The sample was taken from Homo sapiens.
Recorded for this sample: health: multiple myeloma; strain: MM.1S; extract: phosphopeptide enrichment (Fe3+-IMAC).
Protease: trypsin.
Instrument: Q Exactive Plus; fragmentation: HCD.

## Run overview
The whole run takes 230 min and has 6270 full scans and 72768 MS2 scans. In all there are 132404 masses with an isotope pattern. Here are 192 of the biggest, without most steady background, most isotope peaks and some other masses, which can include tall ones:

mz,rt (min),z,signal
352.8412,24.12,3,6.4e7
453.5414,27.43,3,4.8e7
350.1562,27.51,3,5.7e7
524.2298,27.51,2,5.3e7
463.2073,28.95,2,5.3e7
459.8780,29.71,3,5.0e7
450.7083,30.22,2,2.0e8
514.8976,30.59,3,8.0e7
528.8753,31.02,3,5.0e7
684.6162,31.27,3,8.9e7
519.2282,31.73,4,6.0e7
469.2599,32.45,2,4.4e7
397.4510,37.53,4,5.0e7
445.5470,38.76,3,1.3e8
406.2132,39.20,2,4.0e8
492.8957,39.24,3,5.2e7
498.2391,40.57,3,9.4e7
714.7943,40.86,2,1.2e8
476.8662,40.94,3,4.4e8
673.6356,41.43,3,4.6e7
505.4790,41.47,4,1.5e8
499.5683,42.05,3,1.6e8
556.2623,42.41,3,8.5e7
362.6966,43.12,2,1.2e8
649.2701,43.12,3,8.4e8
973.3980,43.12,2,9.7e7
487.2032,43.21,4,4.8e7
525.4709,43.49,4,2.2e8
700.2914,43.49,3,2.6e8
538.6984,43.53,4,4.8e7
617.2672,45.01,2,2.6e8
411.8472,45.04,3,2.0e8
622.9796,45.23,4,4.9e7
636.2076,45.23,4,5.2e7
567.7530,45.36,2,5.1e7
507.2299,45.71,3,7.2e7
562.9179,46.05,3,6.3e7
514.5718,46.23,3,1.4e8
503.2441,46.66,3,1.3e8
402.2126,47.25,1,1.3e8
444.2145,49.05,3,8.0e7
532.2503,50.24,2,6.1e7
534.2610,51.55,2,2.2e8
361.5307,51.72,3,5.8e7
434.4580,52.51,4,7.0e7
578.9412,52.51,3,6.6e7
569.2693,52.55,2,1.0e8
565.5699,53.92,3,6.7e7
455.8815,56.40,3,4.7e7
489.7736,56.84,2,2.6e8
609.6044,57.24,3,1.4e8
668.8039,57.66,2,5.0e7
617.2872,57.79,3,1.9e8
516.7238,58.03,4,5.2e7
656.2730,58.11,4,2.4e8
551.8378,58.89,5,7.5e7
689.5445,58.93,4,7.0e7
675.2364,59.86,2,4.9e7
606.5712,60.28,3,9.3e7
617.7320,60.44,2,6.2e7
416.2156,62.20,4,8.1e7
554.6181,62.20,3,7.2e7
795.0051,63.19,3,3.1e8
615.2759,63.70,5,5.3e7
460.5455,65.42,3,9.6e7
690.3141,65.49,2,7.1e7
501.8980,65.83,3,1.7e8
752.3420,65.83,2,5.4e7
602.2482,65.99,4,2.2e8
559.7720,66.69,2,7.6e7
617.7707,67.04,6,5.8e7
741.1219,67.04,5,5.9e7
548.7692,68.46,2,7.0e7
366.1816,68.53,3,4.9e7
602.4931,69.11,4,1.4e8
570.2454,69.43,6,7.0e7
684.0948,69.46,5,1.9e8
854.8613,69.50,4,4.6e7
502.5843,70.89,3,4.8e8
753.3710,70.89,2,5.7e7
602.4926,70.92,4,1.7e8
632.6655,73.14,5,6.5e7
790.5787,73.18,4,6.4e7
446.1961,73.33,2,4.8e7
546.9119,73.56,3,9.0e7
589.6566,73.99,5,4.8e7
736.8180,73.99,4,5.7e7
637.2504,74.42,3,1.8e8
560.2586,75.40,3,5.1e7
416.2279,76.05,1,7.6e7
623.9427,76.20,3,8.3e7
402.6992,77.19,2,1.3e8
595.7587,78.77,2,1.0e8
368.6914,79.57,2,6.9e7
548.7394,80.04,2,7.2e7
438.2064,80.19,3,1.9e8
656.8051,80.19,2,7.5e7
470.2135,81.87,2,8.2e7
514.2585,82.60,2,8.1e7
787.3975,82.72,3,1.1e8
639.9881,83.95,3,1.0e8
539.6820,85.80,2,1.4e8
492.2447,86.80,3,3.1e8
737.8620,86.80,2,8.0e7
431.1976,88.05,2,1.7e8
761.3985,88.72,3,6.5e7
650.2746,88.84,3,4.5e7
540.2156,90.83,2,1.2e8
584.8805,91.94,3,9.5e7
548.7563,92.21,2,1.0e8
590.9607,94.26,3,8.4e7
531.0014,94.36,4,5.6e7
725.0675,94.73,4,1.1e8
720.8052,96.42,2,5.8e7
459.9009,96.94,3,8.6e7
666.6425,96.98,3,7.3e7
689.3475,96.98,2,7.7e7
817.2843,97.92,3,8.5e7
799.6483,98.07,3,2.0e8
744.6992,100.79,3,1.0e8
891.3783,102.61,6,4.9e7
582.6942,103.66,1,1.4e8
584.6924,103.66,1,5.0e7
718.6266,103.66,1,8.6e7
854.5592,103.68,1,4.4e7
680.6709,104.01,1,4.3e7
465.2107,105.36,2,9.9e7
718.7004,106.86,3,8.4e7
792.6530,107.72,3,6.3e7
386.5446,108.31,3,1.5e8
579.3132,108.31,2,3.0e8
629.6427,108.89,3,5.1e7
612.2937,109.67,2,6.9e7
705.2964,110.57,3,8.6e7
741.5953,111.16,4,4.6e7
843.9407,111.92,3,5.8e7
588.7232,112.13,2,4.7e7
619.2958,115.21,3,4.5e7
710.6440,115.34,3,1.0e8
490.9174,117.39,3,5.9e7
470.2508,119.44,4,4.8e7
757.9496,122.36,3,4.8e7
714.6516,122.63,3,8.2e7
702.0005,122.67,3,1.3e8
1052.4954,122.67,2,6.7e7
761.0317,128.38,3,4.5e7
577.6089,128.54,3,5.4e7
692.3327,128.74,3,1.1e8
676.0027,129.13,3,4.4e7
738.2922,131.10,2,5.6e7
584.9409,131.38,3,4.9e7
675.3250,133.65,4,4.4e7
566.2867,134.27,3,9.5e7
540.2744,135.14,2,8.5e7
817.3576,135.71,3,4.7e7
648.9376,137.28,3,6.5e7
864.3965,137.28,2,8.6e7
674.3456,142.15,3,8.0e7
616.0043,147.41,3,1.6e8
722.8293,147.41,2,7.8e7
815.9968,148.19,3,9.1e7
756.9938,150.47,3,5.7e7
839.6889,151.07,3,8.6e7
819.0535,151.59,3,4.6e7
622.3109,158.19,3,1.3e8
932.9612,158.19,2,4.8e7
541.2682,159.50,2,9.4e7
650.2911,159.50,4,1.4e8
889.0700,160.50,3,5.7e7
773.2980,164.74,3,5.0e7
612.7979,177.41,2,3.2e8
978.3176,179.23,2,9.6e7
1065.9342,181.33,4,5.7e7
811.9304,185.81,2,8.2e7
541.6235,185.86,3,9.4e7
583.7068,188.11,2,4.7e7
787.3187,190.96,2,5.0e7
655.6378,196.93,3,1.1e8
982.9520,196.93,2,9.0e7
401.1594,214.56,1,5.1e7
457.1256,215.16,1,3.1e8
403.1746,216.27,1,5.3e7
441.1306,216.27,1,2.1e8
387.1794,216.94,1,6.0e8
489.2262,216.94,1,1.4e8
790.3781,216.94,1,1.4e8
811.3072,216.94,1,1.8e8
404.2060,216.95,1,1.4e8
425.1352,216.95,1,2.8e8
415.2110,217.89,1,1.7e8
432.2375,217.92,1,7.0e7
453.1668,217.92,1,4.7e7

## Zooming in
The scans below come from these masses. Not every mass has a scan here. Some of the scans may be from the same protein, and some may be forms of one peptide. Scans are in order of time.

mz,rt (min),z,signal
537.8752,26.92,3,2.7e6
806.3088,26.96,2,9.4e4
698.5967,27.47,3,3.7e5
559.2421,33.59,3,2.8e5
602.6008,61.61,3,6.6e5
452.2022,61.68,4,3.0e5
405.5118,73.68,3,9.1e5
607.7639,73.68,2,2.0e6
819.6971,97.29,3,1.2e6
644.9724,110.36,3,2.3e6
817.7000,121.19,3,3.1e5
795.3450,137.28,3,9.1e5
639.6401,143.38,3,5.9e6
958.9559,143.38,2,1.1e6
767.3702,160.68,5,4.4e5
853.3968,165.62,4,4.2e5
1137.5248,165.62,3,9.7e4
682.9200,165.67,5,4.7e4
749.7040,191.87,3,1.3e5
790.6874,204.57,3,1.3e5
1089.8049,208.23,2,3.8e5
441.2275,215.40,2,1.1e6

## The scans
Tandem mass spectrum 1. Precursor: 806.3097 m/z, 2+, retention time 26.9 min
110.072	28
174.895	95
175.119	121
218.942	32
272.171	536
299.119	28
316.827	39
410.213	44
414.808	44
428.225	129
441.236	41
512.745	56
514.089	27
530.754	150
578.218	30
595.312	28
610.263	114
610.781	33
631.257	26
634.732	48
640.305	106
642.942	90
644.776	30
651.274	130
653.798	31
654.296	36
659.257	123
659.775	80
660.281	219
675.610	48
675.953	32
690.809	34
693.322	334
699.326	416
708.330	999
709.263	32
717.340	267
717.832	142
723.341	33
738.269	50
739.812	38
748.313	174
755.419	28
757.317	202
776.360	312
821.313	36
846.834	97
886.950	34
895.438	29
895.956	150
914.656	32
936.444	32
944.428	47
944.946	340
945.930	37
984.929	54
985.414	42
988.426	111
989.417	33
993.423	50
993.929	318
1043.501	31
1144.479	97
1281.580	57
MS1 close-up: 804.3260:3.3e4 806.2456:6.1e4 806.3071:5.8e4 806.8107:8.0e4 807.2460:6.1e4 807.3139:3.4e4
Assigned peaks: 272.171 [y_2], 693.322 [b_5], 776.360 [b_6-H3PO4], 757.317 [precursor-H3PO4++], 428.225 [y_4-H3PO4], 175.119 [y_1], 640.305 [y_6-H3PO4], 441.236 [b_3], 821.313 [y_7-H3PO4], 578.218 [b_9-H2O++], 110.072 [imm H]
Top hit: HFRHDT(ph)PDSS(ph)PR
P(correct): 85%
Alternatives: HFRHDT(ph)PDS(ph)SPR (15%)

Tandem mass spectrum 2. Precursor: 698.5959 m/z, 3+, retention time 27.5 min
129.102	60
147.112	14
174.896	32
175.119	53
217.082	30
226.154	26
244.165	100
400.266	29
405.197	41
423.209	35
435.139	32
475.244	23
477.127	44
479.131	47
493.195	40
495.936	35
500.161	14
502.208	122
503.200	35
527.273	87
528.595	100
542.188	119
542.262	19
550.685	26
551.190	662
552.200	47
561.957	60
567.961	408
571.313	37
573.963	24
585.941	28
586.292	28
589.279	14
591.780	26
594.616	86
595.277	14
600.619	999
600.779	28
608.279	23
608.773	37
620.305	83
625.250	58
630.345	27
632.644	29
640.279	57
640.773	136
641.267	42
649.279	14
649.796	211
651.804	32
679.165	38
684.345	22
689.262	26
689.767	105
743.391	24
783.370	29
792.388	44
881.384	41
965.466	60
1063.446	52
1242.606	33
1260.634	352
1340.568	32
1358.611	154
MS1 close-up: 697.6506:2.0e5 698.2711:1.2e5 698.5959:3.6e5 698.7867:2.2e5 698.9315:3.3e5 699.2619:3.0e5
Assigned peaks: no ion series assigned
Top hit: unknown

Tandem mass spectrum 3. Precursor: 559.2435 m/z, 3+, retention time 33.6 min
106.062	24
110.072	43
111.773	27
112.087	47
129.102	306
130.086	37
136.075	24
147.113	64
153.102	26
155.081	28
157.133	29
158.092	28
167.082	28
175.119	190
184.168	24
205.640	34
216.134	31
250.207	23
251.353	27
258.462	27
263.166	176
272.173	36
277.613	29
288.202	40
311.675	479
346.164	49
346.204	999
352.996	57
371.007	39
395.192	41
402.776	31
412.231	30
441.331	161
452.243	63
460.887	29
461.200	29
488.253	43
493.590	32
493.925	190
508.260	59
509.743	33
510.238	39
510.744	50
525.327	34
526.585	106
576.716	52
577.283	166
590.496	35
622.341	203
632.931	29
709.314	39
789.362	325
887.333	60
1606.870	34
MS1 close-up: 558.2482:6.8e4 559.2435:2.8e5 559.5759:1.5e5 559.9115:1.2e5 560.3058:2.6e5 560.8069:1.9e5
Assigned peaks: 346.204 [y_6-H3PO4++], 789.362 [y_6], 175.119 [y_1], 263.166 [y_4++], 577.283 [b_5-H3PO4], 526.585 [precursor-H3PO4+++], 452.243 [y_8-H3PO4++], 887.333 [b_7], 508.260 [b_4], 112.087 [imm R-NH3], 110.072 [imm H], 395.192 [y_6++], 525.327 [y_4], 158.092 [y_1-NH3]
Top hit: VRHDS(ph)PDPS(ph)PPRR
P(correct): 90%

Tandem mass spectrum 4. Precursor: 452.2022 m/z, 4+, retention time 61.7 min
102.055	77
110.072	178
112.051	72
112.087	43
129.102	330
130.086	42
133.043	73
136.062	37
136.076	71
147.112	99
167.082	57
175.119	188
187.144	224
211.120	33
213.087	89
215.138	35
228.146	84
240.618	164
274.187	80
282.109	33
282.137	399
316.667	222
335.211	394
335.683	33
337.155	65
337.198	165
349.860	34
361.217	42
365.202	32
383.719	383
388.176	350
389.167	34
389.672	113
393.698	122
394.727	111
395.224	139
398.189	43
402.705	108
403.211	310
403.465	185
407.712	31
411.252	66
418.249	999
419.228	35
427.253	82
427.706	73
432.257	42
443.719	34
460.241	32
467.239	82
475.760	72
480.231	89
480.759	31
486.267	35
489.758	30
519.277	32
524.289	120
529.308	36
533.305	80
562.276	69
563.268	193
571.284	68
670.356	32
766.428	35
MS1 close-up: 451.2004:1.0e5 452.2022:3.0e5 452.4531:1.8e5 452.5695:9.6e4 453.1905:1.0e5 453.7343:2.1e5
Assigned peaks: 418.249 [y_8-H3PO4++], 282.137 [b_5-H3PO4++], 335.211 [y_6++], 388.176 [b_7-H3PO4++], 563.268 [b_5-H3PO4], 175.119 [y_1], 110.072 [imm H], 240.618 [b_4++], 524.289 [y_10-H3PO4++], 213.087 [int(PD)], 480.231 [b_4], 228.146 [b_2], 467.239 [y_8++], 427.706 [precursor-H3PO4++++], 475.760 [y_9-H3PO4++], 112.087 [imm R-NH3], 211.120 [b_2-NH3], 365.202 [b_3]
Top hit: ARHDT(ph)PDPS(ph)PLRGAR
P(correct): 99%

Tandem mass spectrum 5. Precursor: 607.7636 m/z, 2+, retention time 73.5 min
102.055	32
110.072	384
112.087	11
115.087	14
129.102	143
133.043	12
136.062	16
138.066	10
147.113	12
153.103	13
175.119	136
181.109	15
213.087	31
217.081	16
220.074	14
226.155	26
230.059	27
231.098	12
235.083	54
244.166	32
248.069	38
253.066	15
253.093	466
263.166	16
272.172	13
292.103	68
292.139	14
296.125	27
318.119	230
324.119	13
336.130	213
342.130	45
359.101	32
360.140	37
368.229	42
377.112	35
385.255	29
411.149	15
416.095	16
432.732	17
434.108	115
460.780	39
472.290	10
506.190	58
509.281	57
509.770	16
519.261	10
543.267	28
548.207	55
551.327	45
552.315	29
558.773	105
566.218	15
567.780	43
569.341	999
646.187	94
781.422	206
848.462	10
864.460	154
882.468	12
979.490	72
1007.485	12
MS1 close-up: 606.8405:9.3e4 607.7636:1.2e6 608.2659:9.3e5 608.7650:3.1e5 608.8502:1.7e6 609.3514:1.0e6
Assigned peaks: 569.341 [y_5], 253.093 [b_2], 110.072 [imm H], 336.130 [b_3-H3PO4], 781.422 [y_7], 864.460 [y_8-H3PO4], 175.119 [y_1], 434.108 [b_3], 558.773 [precursor-H3PO4++], 646.187 [b_5], 979.490 [y_9-H3PO4], 548.207 [b_5-H3PO4], 235.083 [b_2-H2O], 551.327 [y_5-H2O], 368.229 [y_3-NH3], 213.087 [int(PD)], 385.255 [y_3], 552.315 [y_5-NH3], 432.732 [y_8-H3PO4++], 416.095 [b_3-H2O], 112.087 [imm R-NH3], 472.290 [y_4]
Top hit: HDT(ph)PDPSPLR
P(correct): 99%

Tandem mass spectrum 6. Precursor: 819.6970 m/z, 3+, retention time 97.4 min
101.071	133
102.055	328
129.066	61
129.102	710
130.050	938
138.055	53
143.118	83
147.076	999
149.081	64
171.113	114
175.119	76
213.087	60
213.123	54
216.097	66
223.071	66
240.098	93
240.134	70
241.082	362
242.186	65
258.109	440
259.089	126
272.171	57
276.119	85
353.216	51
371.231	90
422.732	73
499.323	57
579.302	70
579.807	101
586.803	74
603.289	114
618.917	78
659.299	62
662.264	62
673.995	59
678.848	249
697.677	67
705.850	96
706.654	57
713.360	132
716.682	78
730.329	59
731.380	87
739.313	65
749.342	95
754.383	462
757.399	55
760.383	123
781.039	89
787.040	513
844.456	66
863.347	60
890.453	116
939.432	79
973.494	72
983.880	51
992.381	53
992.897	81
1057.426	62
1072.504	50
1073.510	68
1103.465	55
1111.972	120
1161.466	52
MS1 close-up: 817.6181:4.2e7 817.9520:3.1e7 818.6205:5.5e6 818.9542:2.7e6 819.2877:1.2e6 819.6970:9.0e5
Assigned peaks: 787.040 [precursor-H3PO4+++], 102.055 [imm E], 678.848 [y_12++], 101.071 [imm Q], 713.360 [y_6-H2O], 890.453 [y_16-H3PO4++], 603.289 [y_5], 171.113 [b_2], 371.231 [int(ELK)], 731.380 [y_6], 143.118 [a_2], 939.432 [y_16++], 175.119 [y_1], 586.803 [y_10++], 422.732 [y_7++], 973.494 [y_8], 844.456 [y_7], 739.313 [y_20+++], 353.216 [int(ELK-H2O)]
Top hit: LGAGGGS(ph)PEKS(ph)PSAQELKEQGNR
P(correct): 90%

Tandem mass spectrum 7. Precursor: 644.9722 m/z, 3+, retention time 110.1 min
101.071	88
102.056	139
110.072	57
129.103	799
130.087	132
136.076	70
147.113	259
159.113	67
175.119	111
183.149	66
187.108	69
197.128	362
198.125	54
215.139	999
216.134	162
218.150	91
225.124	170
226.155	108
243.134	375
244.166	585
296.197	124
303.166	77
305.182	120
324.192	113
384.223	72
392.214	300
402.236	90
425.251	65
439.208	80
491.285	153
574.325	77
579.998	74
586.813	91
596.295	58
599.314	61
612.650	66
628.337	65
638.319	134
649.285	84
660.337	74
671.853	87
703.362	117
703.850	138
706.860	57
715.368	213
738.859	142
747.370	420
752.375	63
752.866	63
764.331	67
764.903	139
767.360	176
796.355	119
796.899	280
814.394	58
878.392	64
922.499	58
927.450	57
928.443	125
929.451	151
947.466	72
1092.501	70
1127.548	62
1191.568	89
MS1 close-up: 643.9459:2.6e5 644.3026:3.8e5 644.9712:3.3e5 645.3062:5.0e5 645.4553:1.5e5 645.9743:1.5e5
Assigned peaks: 215.139 [a_2], 129.103 [y_1-H2O], 747.370 [y_15-H3PO4++], 243.134 [b_2], 392.214 [y_4], 796.899 [y_16-H3PO4++], 147.113 [y_1], 767.360 [y_7], 225.124 [b_2-H2O], 216.134 [int(SK)], 491.285 [y_5], 102.056 [a_1], 703.850 [y_14-H3PO4++], 638.319 [y_6], 130.087 [y_1-NH3], 305.182 [y_3], 796.355 [y_15++], 703.362 [y_7-CH4SO], 324.192 [b_3-H2O], 218.150 [y_2], 402.236 [int(VSSK)], 1191.568 [y_12-H3PO4], 101.071 [imm Q], 439.208 [y_8-H2O++], 303.166 [int(SSK)], 660.337 [y_13-H3PO4++], 1092.501 [y_11-H3PO4], 187.108 [int(VS)], 159.113 [int(VS-CO)], 878.392 [y_8-NH3], 599.314 [b_12-H3PO4++], 198.125 [int(SK-H2O)]
Top hit: ELVSSKVS(ph)GAQEM(ox)VSSAK
P(correct): 98%

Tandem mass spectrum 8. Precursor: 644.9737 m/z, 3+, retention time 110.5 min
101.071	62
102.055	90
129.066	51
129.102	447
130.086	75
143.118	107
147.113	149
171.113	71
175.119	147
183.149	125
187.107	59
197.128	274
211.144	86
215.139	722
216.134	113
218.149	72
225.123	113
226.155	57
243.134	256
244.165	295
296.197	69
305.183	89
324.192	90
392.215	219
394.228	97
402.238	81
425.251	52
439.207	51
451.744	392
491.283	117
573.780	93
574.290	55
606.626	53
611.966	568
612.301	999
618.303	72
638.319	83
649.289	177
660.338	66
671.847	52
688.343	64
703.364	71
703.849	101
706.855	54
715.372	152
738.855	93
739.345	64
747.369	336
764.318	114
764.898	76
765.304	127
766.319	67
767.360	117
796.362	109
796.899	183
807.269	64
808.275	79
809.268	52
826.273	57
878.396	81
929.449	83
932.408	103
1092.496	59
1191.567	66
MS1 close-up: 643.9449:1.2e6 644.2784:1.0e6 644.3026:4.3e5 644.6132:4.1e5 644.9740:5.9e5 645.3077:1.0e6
The same precursor as scan 7 and at about the same time. The peaks in common include scan 7's y_1, y_2, y_3, y_4, y_5, y_6, y_7 and y_15++.
Assigned peaks: 215.139 [a_2], 129.102 [y_1-H2O], 747.369 [y_15-H3PO4++], 243.134 [b_2], 392.215 [y_4], 796.899 [y_16-H3PO4++], 147.113 [y_1], 767.360 [y_7], 491.283 [y_5], 225.123 [b_2-H2O], 216.134 [int(SK)], 796.362 [y_15++], 703.849 [y_14-H3PO4++], 324.192 [b_3-H2O], 102.055 [a_1], 305.183 [y_3], 638.319 [y_6], 402.238 [int(VSSK)], 878.396 [y_8-NH3], 130.086 [y_1-NH3], 218.149 [y_2], 703.364 [y_7-CH4SO], 660.338 [y_13-H3PO4++], 1191.567 [y_12-H3PO4], 101.071 [imm Q], 1092.496 [y_11-H3PO4], 187.107 [int(VS)], 129.066 [int(GA)], 439.207 [y_8-H2O++]
Top hit: ELVSSKVS(ph)GAQEM(ox)VSSAK
P(correct): 95%

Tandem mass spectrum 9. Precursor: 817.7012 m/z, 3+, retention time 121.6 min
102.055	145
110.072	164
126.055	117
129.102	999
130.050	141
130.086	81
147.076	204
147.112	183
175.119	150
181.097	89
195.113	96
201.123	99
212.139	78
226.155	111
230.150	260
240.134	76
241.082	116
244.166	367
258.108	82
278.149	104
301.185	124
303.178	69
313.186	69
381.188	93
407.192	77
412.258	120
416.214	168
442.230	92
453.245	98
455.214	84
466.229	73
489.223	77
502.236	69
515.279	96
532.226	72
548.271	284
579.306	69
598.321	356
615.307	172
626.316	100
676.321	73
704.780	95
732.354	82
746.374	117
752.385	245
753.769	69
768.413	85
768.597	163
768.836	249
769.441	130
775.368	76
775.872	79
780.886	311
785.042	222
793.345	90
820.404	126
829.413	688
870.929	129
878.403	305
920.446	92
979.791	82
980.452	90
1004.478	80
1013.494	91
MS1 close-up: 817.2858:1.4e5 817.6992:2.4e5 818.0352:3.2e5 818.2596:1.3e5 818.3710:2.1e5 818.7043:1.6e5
Assigned peaks: 129.102 [y_1-H2O], 829.413 [y_16-H3PO4++], 244.166 [y_2], 598.321 [b_6-H3PO4], 780.886 [y_15-H3PO4++], 878.403 [y_16++], 230.150 [b_2], 785.042 [precursor-H3PO4+++], 147.112 [y_1], 416.214 [b_4], 110.072 [imm H], 102.055 [imm E], 301.185 [b_3], 412.258 [y_4-H3PO4], 226.155 [y_2-H2O], 626.316 [y_12-H3PO4++], 453.245 [y_8-H3PO4++], 195.113 [int(PP)], 515.279 [b_5], 793.345 [b_7], 768.413 [y_7-H3PO4], 732.354 [y_14-H3PO4++], 130.086 [y_1-NH3], 212.139 [b_2-H2O], 407.192 [int(PPPD)], 502.236 [y_8++], 313.186 [y_3-H3PO4]
Top hit: TKADVT(ph)PPPDGSTTHNLEVS(ph)PK
P(correct): 99%

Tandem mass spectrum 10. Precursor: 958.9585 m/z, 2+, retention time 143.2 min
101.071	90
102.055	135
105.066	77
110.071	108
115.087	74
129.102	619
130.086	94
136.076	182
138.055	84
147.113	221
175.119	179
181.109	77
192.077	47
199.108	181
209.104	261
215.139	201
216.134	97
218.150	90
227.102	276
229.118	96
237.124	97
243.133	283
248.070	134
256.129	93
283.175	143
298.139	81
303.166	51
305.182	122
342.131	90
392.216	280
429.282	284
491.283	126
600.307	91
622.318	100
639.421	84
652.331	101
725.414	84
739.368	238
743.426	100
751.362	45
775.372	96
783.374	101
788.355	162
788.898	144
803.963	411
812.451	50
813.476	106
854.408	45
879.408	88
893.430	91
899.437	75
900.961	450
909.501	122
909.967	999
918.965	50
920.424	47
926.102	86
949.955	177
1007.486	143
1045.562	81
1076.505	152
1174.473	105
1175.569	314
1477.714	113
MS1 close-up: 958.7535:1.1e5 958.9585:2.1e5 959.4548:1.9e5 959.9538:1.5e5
Compared with scan 7, this peptide measures about 15.99 Da lighter. Recurring here: scan 7's b_2, y_1, y_2, y_3, y_4 and y_5. Moved by the same mass, divided by the ion's charge: scan 7's y_6 to 622.318, y_7 to 751.362, y_15++ to 788.355.
Assigned peaks: 909.967 [precursor-H3PO4++], 129.102 [y_1-H2O], 1175.569 [y_12-H3PO4], 243.133 [b_2], 392.216 [y_4], 739.368 [y_15-H3PO4++], 147.113 [y_1], 215.139 [a_2], 949.955 [precursor-H2O++], 788.355 [y_15++], 1076.505 [y_11-H3PO4], 788.898 [y_16-H3PO4++], 1007.486 [y_10], 102.055 [a_1], 491.283 [y_5], 305.182 [y_3], 1477.714 [y_15-H3PO4], 1174.473 [y_11], 652.331 [y_13-H3PO4++], 743.426 [b_7], 622.318 [y_6], 216.134 [int(SK)], 130.086 [y_1-NH3], 218.150 [y_2], 101.071 [imm Q], 879.408 [y_8], 725.414 [b_7-H2O], 303.166 [int(SSK)], 812.451 [b_8-H3PO4], 751.362 [y_7]
Top hit: ELVSSKVS(ph)GAQEMVSSAK
P(correct): 99%

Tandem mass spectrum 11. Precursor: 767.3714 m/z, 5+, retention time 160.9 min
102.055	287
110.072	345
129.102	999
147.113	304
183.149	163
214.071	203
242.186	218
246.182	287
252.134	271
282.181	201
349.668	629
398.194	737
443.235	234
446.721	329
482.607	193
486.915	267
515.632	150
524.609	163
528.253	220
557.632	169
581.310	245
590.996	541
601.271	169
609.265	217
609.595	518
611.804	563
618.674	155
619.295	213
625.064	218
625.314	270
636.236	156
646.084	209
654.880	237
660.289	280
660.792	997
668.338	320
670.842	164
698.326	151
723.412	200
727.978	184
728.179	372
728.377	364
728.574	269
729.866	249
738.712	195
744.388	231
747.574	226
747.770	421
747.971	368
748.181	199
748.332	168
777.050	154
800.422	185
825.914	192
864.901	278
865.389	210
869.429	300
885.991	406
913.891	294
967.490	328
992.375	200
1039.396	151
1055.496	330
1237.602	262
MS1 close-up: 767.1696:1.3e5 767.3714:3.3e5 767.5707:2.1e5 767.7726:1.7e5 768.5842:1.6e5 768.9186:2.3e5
Assigned peaks: 398.194 [b_7++], 349.668 [b_6++], 590.996 [y_17+++], 747.770 [precursor-H3PO4^5 isotope], 885.991 [y_17++], 747.971 [precursor-H3PO4^5 2nd isotope], 110.072 [imm H], 1055.496 [b_9], 446.721 [b_8++], 967.490 [y_18-H2O++], 102.055 [imm E], 1237.602 [b_11-H3PO4], 654.880 [y_13++], 747.574 [precursor-H3PO4^5], 528.253 [b_9++], 723.412 [y_14++], 482.607 [y_14+++], 601.271 [b_5], 777.050 [y_21+++], 698.326 [b_6], 515.632 [y_15+++]
Top hit: MSREPPPPYVT(ph)PATFET(ph)PEVHAGTGVVGNKPRPR with an M+1 precursor
P(correct): 65%
Alternatives: MSREPPPPYVT(ph)PAT(ph)FETPEVHAGTGVVGNKPRPR with an M+1 precursor (15%); MSREPPPPYVTPAT(ph)FET(ph)PEVHAGTGVVGNKPRPR with an M+1 precursor (10%)

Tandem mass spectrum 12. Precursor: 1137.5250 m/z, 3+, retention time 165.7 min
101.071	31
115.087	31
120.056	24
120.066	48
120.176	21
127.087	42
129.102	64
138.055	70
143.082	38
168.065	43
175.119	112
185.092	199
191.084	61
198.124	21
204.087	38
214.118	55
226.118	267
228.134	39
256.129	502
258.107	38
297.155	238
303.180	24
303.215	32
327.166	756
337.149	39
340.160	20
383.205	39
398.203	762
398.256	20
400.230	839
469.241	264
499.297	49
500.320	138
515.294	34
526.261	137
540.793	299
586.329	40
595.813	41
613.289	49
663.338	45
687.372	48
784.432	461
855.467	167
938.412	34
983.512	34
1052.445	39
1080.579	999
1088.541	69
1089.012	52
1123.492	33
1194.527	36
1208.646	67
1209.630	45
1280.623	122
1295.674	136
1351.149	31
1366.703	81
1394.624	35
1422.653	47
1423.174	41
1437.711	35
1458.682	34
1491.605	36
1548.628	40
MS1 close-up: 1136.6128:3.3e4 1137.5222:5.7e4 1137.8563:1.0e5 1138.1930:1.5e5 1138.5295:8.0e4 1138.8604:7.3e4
Assigned peaks: 1080.579 [y_11], 400.230 [y_4], 398.203 [b_5], 327.166 [b_4], 256.129 [b_3], 784.432 [y_8], 540.793 [y_11++], 226.118 [int(QP)], 469.241 [b_6], 297.155 [int(PQA)], 185.092 [b_2], 855.467 [y_9], 526.261 [b_7], 1295.674 [y_13], 1280.623 [y_26++], 175.119 [y_1], 1366.703 [y_14], 1208.646 [y_12], 214.118 [int(AAA)], 613.289 [b_8], 499.297 [y_5], 687.372 [y_7], 595.813 [y_12-H2O++], 1548.628 [b_16], 586.329 [y_6], 383.205 [y_4-NH3], 228.134 [a_3], 143.082 [int(AA)], 258.107 [int(AGE)], 1491.605 [b_15], 101.071 [imm Q], 115.087 [int(AA-CO)], 303.180 [y_3], 198.124 [int(QP-CO)]
Top hit: (ac)-AAAAAAGSGT(ph)PREEEGPAGEAAASQPQAPTSVPGAR
P(correct): 95%

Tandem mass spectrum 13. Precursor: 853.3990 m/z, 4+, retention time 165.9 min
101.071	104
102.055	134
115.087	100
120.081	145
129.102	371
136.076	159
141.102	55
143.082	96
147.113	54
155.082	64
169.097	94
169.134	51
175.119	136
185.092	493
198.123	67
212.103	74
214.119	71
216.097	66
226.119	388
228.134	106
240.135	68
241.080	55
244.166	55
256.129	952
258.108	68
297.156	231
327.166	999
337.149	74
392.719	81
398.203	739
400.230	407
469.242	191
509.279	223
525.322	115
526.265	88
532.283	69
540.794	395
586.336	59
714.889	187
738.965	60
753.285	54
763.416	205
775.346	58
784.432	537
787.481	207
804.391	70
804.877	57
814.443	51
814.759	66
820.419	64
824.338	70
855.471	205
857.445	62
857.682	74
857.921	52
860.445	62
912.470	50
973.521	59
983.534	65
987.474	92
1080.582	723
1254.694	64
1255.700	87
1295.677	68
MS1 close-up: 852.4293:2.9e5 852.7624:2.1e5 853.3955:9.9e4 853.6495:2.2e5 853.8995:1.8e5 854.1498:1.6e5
The same neutral mass as scan 12, at another charge and at about the same time. Recurring here: scan 12's y_1, y_4, y_6, y_8, y_9, y_11, y_11++ and y_13.
Assigned peaks: 327.166 [b_4], 256.129 [b_3], 398.203 [b_5], 1080.582 [y_11], 784.432 [y_8], 185.092 [b_2], 400.230 [y_4], 540.794 [y_11++], 226.119 [int(QP)], 297.156 [int(PQA)], 855.471 [y_9], 469.242 [b_6], 175.119 [y_1], 102.055 [imm E], 228.134 [a_3], 101.071 [imm Q], 115.087 [int(AA-CO)], 143.082 [int(AA)], 169.097 [int(PA)], 526.265 [b_7], 392.719 [y_8++], 214.119 [int(AAA)], 532.283 [y_11-NH3++], 1295.677 [y_13], 258.108 [int(AGE)], 198.123 [int(QP-CO)], 216.097 [int(SQ)], 983.534 [y_10], 155.082 [int(GP)], 586.336 [y_6], 141.102 [int(PA-CO)]
Top hit: (ac)-AAAAAAGSGT(ph)PREEEGPAGEAAASQPQAPTSVPGAR
P(correct): 60%
Alternatives: (ac)-AAAAAAGS(ph)GTPREEEGPAGEAAASQPQAPTSVPGAR (25%); anything else (15%)

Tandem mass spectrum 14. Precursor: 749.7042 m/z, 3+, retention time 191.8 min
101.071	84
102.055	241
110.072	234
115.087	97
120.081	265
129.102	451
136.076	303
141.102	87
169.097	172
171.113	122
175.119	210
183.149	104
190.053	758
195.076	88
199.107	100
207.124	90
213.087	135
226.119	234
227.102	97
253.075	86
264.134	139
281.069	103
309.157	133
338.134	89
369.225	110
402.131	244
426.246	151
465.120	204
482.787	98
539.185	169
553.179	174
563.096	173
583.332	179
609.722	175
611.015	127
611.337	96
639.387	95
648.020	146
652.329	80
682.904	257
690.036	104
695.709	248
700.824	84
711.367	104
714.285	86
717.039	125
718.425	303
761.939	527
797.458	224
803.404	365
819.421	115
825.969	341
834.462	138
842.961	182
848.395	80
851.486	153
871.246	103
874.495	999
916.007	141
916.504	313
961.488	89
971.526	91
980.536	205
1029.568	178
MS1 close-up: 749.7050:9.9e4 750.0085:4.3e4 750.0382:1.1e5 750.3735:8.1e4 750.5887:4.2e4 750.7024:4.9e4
Assigned peaks: 874.495 [y_18++], 190.053 [b_1], 761.939 [y_15++], 825.969 [y_17++], 718.425 [y_14++], 682.904 [y_13++], 402.131 [b_3-H3PO4], 102.055 [imm E], 226.119 [int(PGA)], 797.458 [y_16++], 175.119 [y_1], 980.536 [y_20-H3PO4++], 583.332 [y_18+++], 169.097 [int(PA)], 851.486 [y_8], 426.246 [y_8++], 916.007 [y_19-H3PO4++], 834.462 [y_8-NH3], 717.039 [precursor-H3PO4+++], 369.225 [y_3], 482.787 [y_9++], 639.387 [y_12++], 141.102 [int(PA-CO)]
Top hit: (ac)-M(ox)ET(ph)PGASASSLLLPAASRPPR
P(correct): 99%

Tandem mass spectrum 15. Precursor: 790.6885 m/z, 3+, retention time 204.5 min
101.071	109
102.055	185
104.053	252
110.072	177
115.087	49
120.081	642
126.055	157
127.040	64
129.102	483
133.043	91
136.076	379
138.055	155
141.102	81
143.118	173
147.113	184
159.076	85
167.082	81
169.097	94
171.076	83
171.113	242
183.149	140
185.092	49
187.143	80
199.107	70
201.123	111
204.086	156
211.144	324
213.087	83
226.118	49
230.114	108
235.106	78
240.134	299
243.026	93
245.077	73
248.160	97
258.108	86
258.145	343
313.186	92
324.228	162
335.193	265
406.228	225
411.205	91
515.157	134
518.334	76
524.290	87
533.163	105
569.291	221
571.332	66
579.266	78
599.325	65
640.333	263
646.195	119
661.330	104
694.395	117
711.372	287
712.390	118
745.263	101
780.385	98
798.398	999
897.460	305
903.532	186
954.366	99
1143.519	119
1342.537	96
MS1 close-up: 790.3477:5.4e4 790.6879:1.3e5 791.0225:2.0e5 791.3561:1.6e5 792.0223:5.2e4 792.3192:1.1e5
Assigned peaks: 798.398 [y_8], 129.102 [y_1-H2O], 136.076 [imm Y], 258.145 [b_3], 211.144 [int(PL)], 897.460 [y_9], 240.134 [b_3-H2O], 711.372 [y_7], 335.193 [y_3], 640.333 [y_6], 104.053 [imm M], 171.113 [b_2], 406.228 [y_4], 569.291 [y_5], 147.113 [y_1], 143.118 [a_2], 324.228 [int(PLI)], 183.149 [int(PL-CO)], 1143.519 [y_11], 694.395 [b_7-H2O], 201.123 [int(IS)], 230.114 [int(SAA)], 780.385 [y_8-H2O], 248.160 [y_2], 1342.537 [b_12], 133.043 [imm C(cam)], 159.076 [int(AS)], 235.106 [int(AY)], 599.325 [b_6]
Top hit: VASMPLISS(ph)TC(cam)DMVSAAYASTK
P(correct): 40%
Alternatives: VASMPLIS(ph)STC(cam)DMVSAAYASTK (30%); VASMPLISST(ph)C(cam)DMVSAAYASTK (25%)

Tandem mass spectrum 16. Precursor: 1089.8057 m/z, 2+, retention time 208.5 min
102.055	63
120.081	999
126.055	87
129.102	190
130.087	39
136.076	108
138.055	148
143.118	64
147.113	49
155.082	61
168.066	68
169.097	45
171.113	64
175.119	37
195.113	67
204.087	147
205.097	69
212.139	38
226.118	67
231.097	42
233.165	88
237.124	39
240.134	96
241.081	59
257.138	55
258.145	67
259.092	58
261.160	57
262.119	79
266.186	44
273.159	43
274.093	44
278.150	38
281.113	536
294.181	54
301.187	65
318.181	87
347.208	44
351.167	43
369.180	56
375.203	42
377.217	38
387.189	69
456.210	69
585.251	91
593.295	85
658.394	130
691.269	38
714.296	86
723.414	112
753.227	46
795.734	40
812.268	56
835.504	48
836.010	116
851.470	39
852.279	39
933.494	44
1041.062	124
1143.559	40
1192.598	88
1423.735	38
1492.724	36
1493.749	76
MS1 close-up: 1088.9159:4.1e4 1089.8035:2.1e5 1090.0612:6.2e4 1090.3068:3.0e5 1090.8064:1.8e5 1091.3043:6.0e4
Assigned peaks: no ion series assigned
Top hit: unidentified

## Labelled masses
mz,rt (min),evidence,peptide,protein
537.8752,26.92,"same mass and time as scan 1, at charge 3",HFRHDT(ph)PDSS(ph)PR (site uncertain),BUD13
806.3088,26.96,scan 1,HFRHDT(ph)PDSS(ph)PR (site uncertain),BUD13
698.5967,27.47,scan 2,unlabelled,-
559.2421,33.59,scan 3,VRHDS(ph)PDPS(ph)PPRR,BUD13
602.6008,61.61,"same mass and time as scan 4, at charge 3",ARHDT(ph)PDPS(ph)PLRGAR,BUD13
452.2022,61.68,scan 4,ARHDT(ph)PDPS(ph)PLRGAR,BUD13
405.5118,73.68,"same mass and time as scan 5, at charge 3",HDT(ph)PDPSPLR,BUD13
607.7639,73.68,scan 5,HDT(ph)PDPSPLR,BUD13
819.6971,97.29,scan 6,LGAGGGS(ph)PEKS(ph)PSAQELKEQGNR,STUB1
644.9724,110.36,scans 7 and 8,ELVSSKVS(ph)GAQEM(ox)VSSAK,PLIN3
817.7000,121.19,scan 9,TKADVT(ph)PPPDGSTTHNLEVS(ph)PK,ZNF217
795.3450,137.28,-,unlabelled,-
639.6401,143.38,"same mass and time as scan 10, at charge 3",ELVSSKVS(ph)GAQEMVSSAK,PLIN3
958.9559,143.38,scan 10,ELVSSKVS(ph)GAQEMVSSAK,PLIN3
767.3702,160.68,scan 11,MSREPPPPYVT(ph)PATFET(ph)PEVHAGTGVVGNKPRPR with an M+1 precursor (site uncertain),ESS2
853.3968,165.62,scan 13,(ac)-AAAAAAGSGT(ph)PREEEGPAGEAAASQPQAPTSVPGAR (site uncertain),POLE4
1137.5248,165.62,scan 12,(ac)-AAAAAAGSGT(ph)PREEEGPAGEAAASQPQAPTSVPGAR,POLE4
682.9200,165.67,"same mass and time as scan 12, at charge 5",(ac)-AAAAAAGSGT(ph)PREEEGPAGEAAASQPQAPTSVPGAR,POLE4
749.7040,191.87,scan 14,(ac)-M(ox)ET(ph)PGASASSLLLPAASRPPR,ESS2
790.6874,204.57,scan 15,VASMPLISS(ph)TC(cam)DMVSAAYASTK (site uncertain),PLIN3
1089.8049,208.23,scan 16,unlabelled,-
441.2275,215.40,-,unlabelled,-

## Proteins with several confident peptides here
- Scans 1, 3, 4 and 5: 4 peptides of BUD13 homolog (BUD13, Q9BRD0). These scans cover residues 118-129, 155-169 and 218-230 of its 619 residues.
- Scans 7, 8, 10 and 15: 2 peptides of Perilipin-3 (PLIN3, O60664). These scans cover residues 29-50 and 123-140 of its 434 residues.
- Scans 11 and 14: 2 peptides of Splicing factor ESS-2 homolog (ESS2, Q96DF8). These scans cover residues 1-21 and 94-127 of its 476 residues.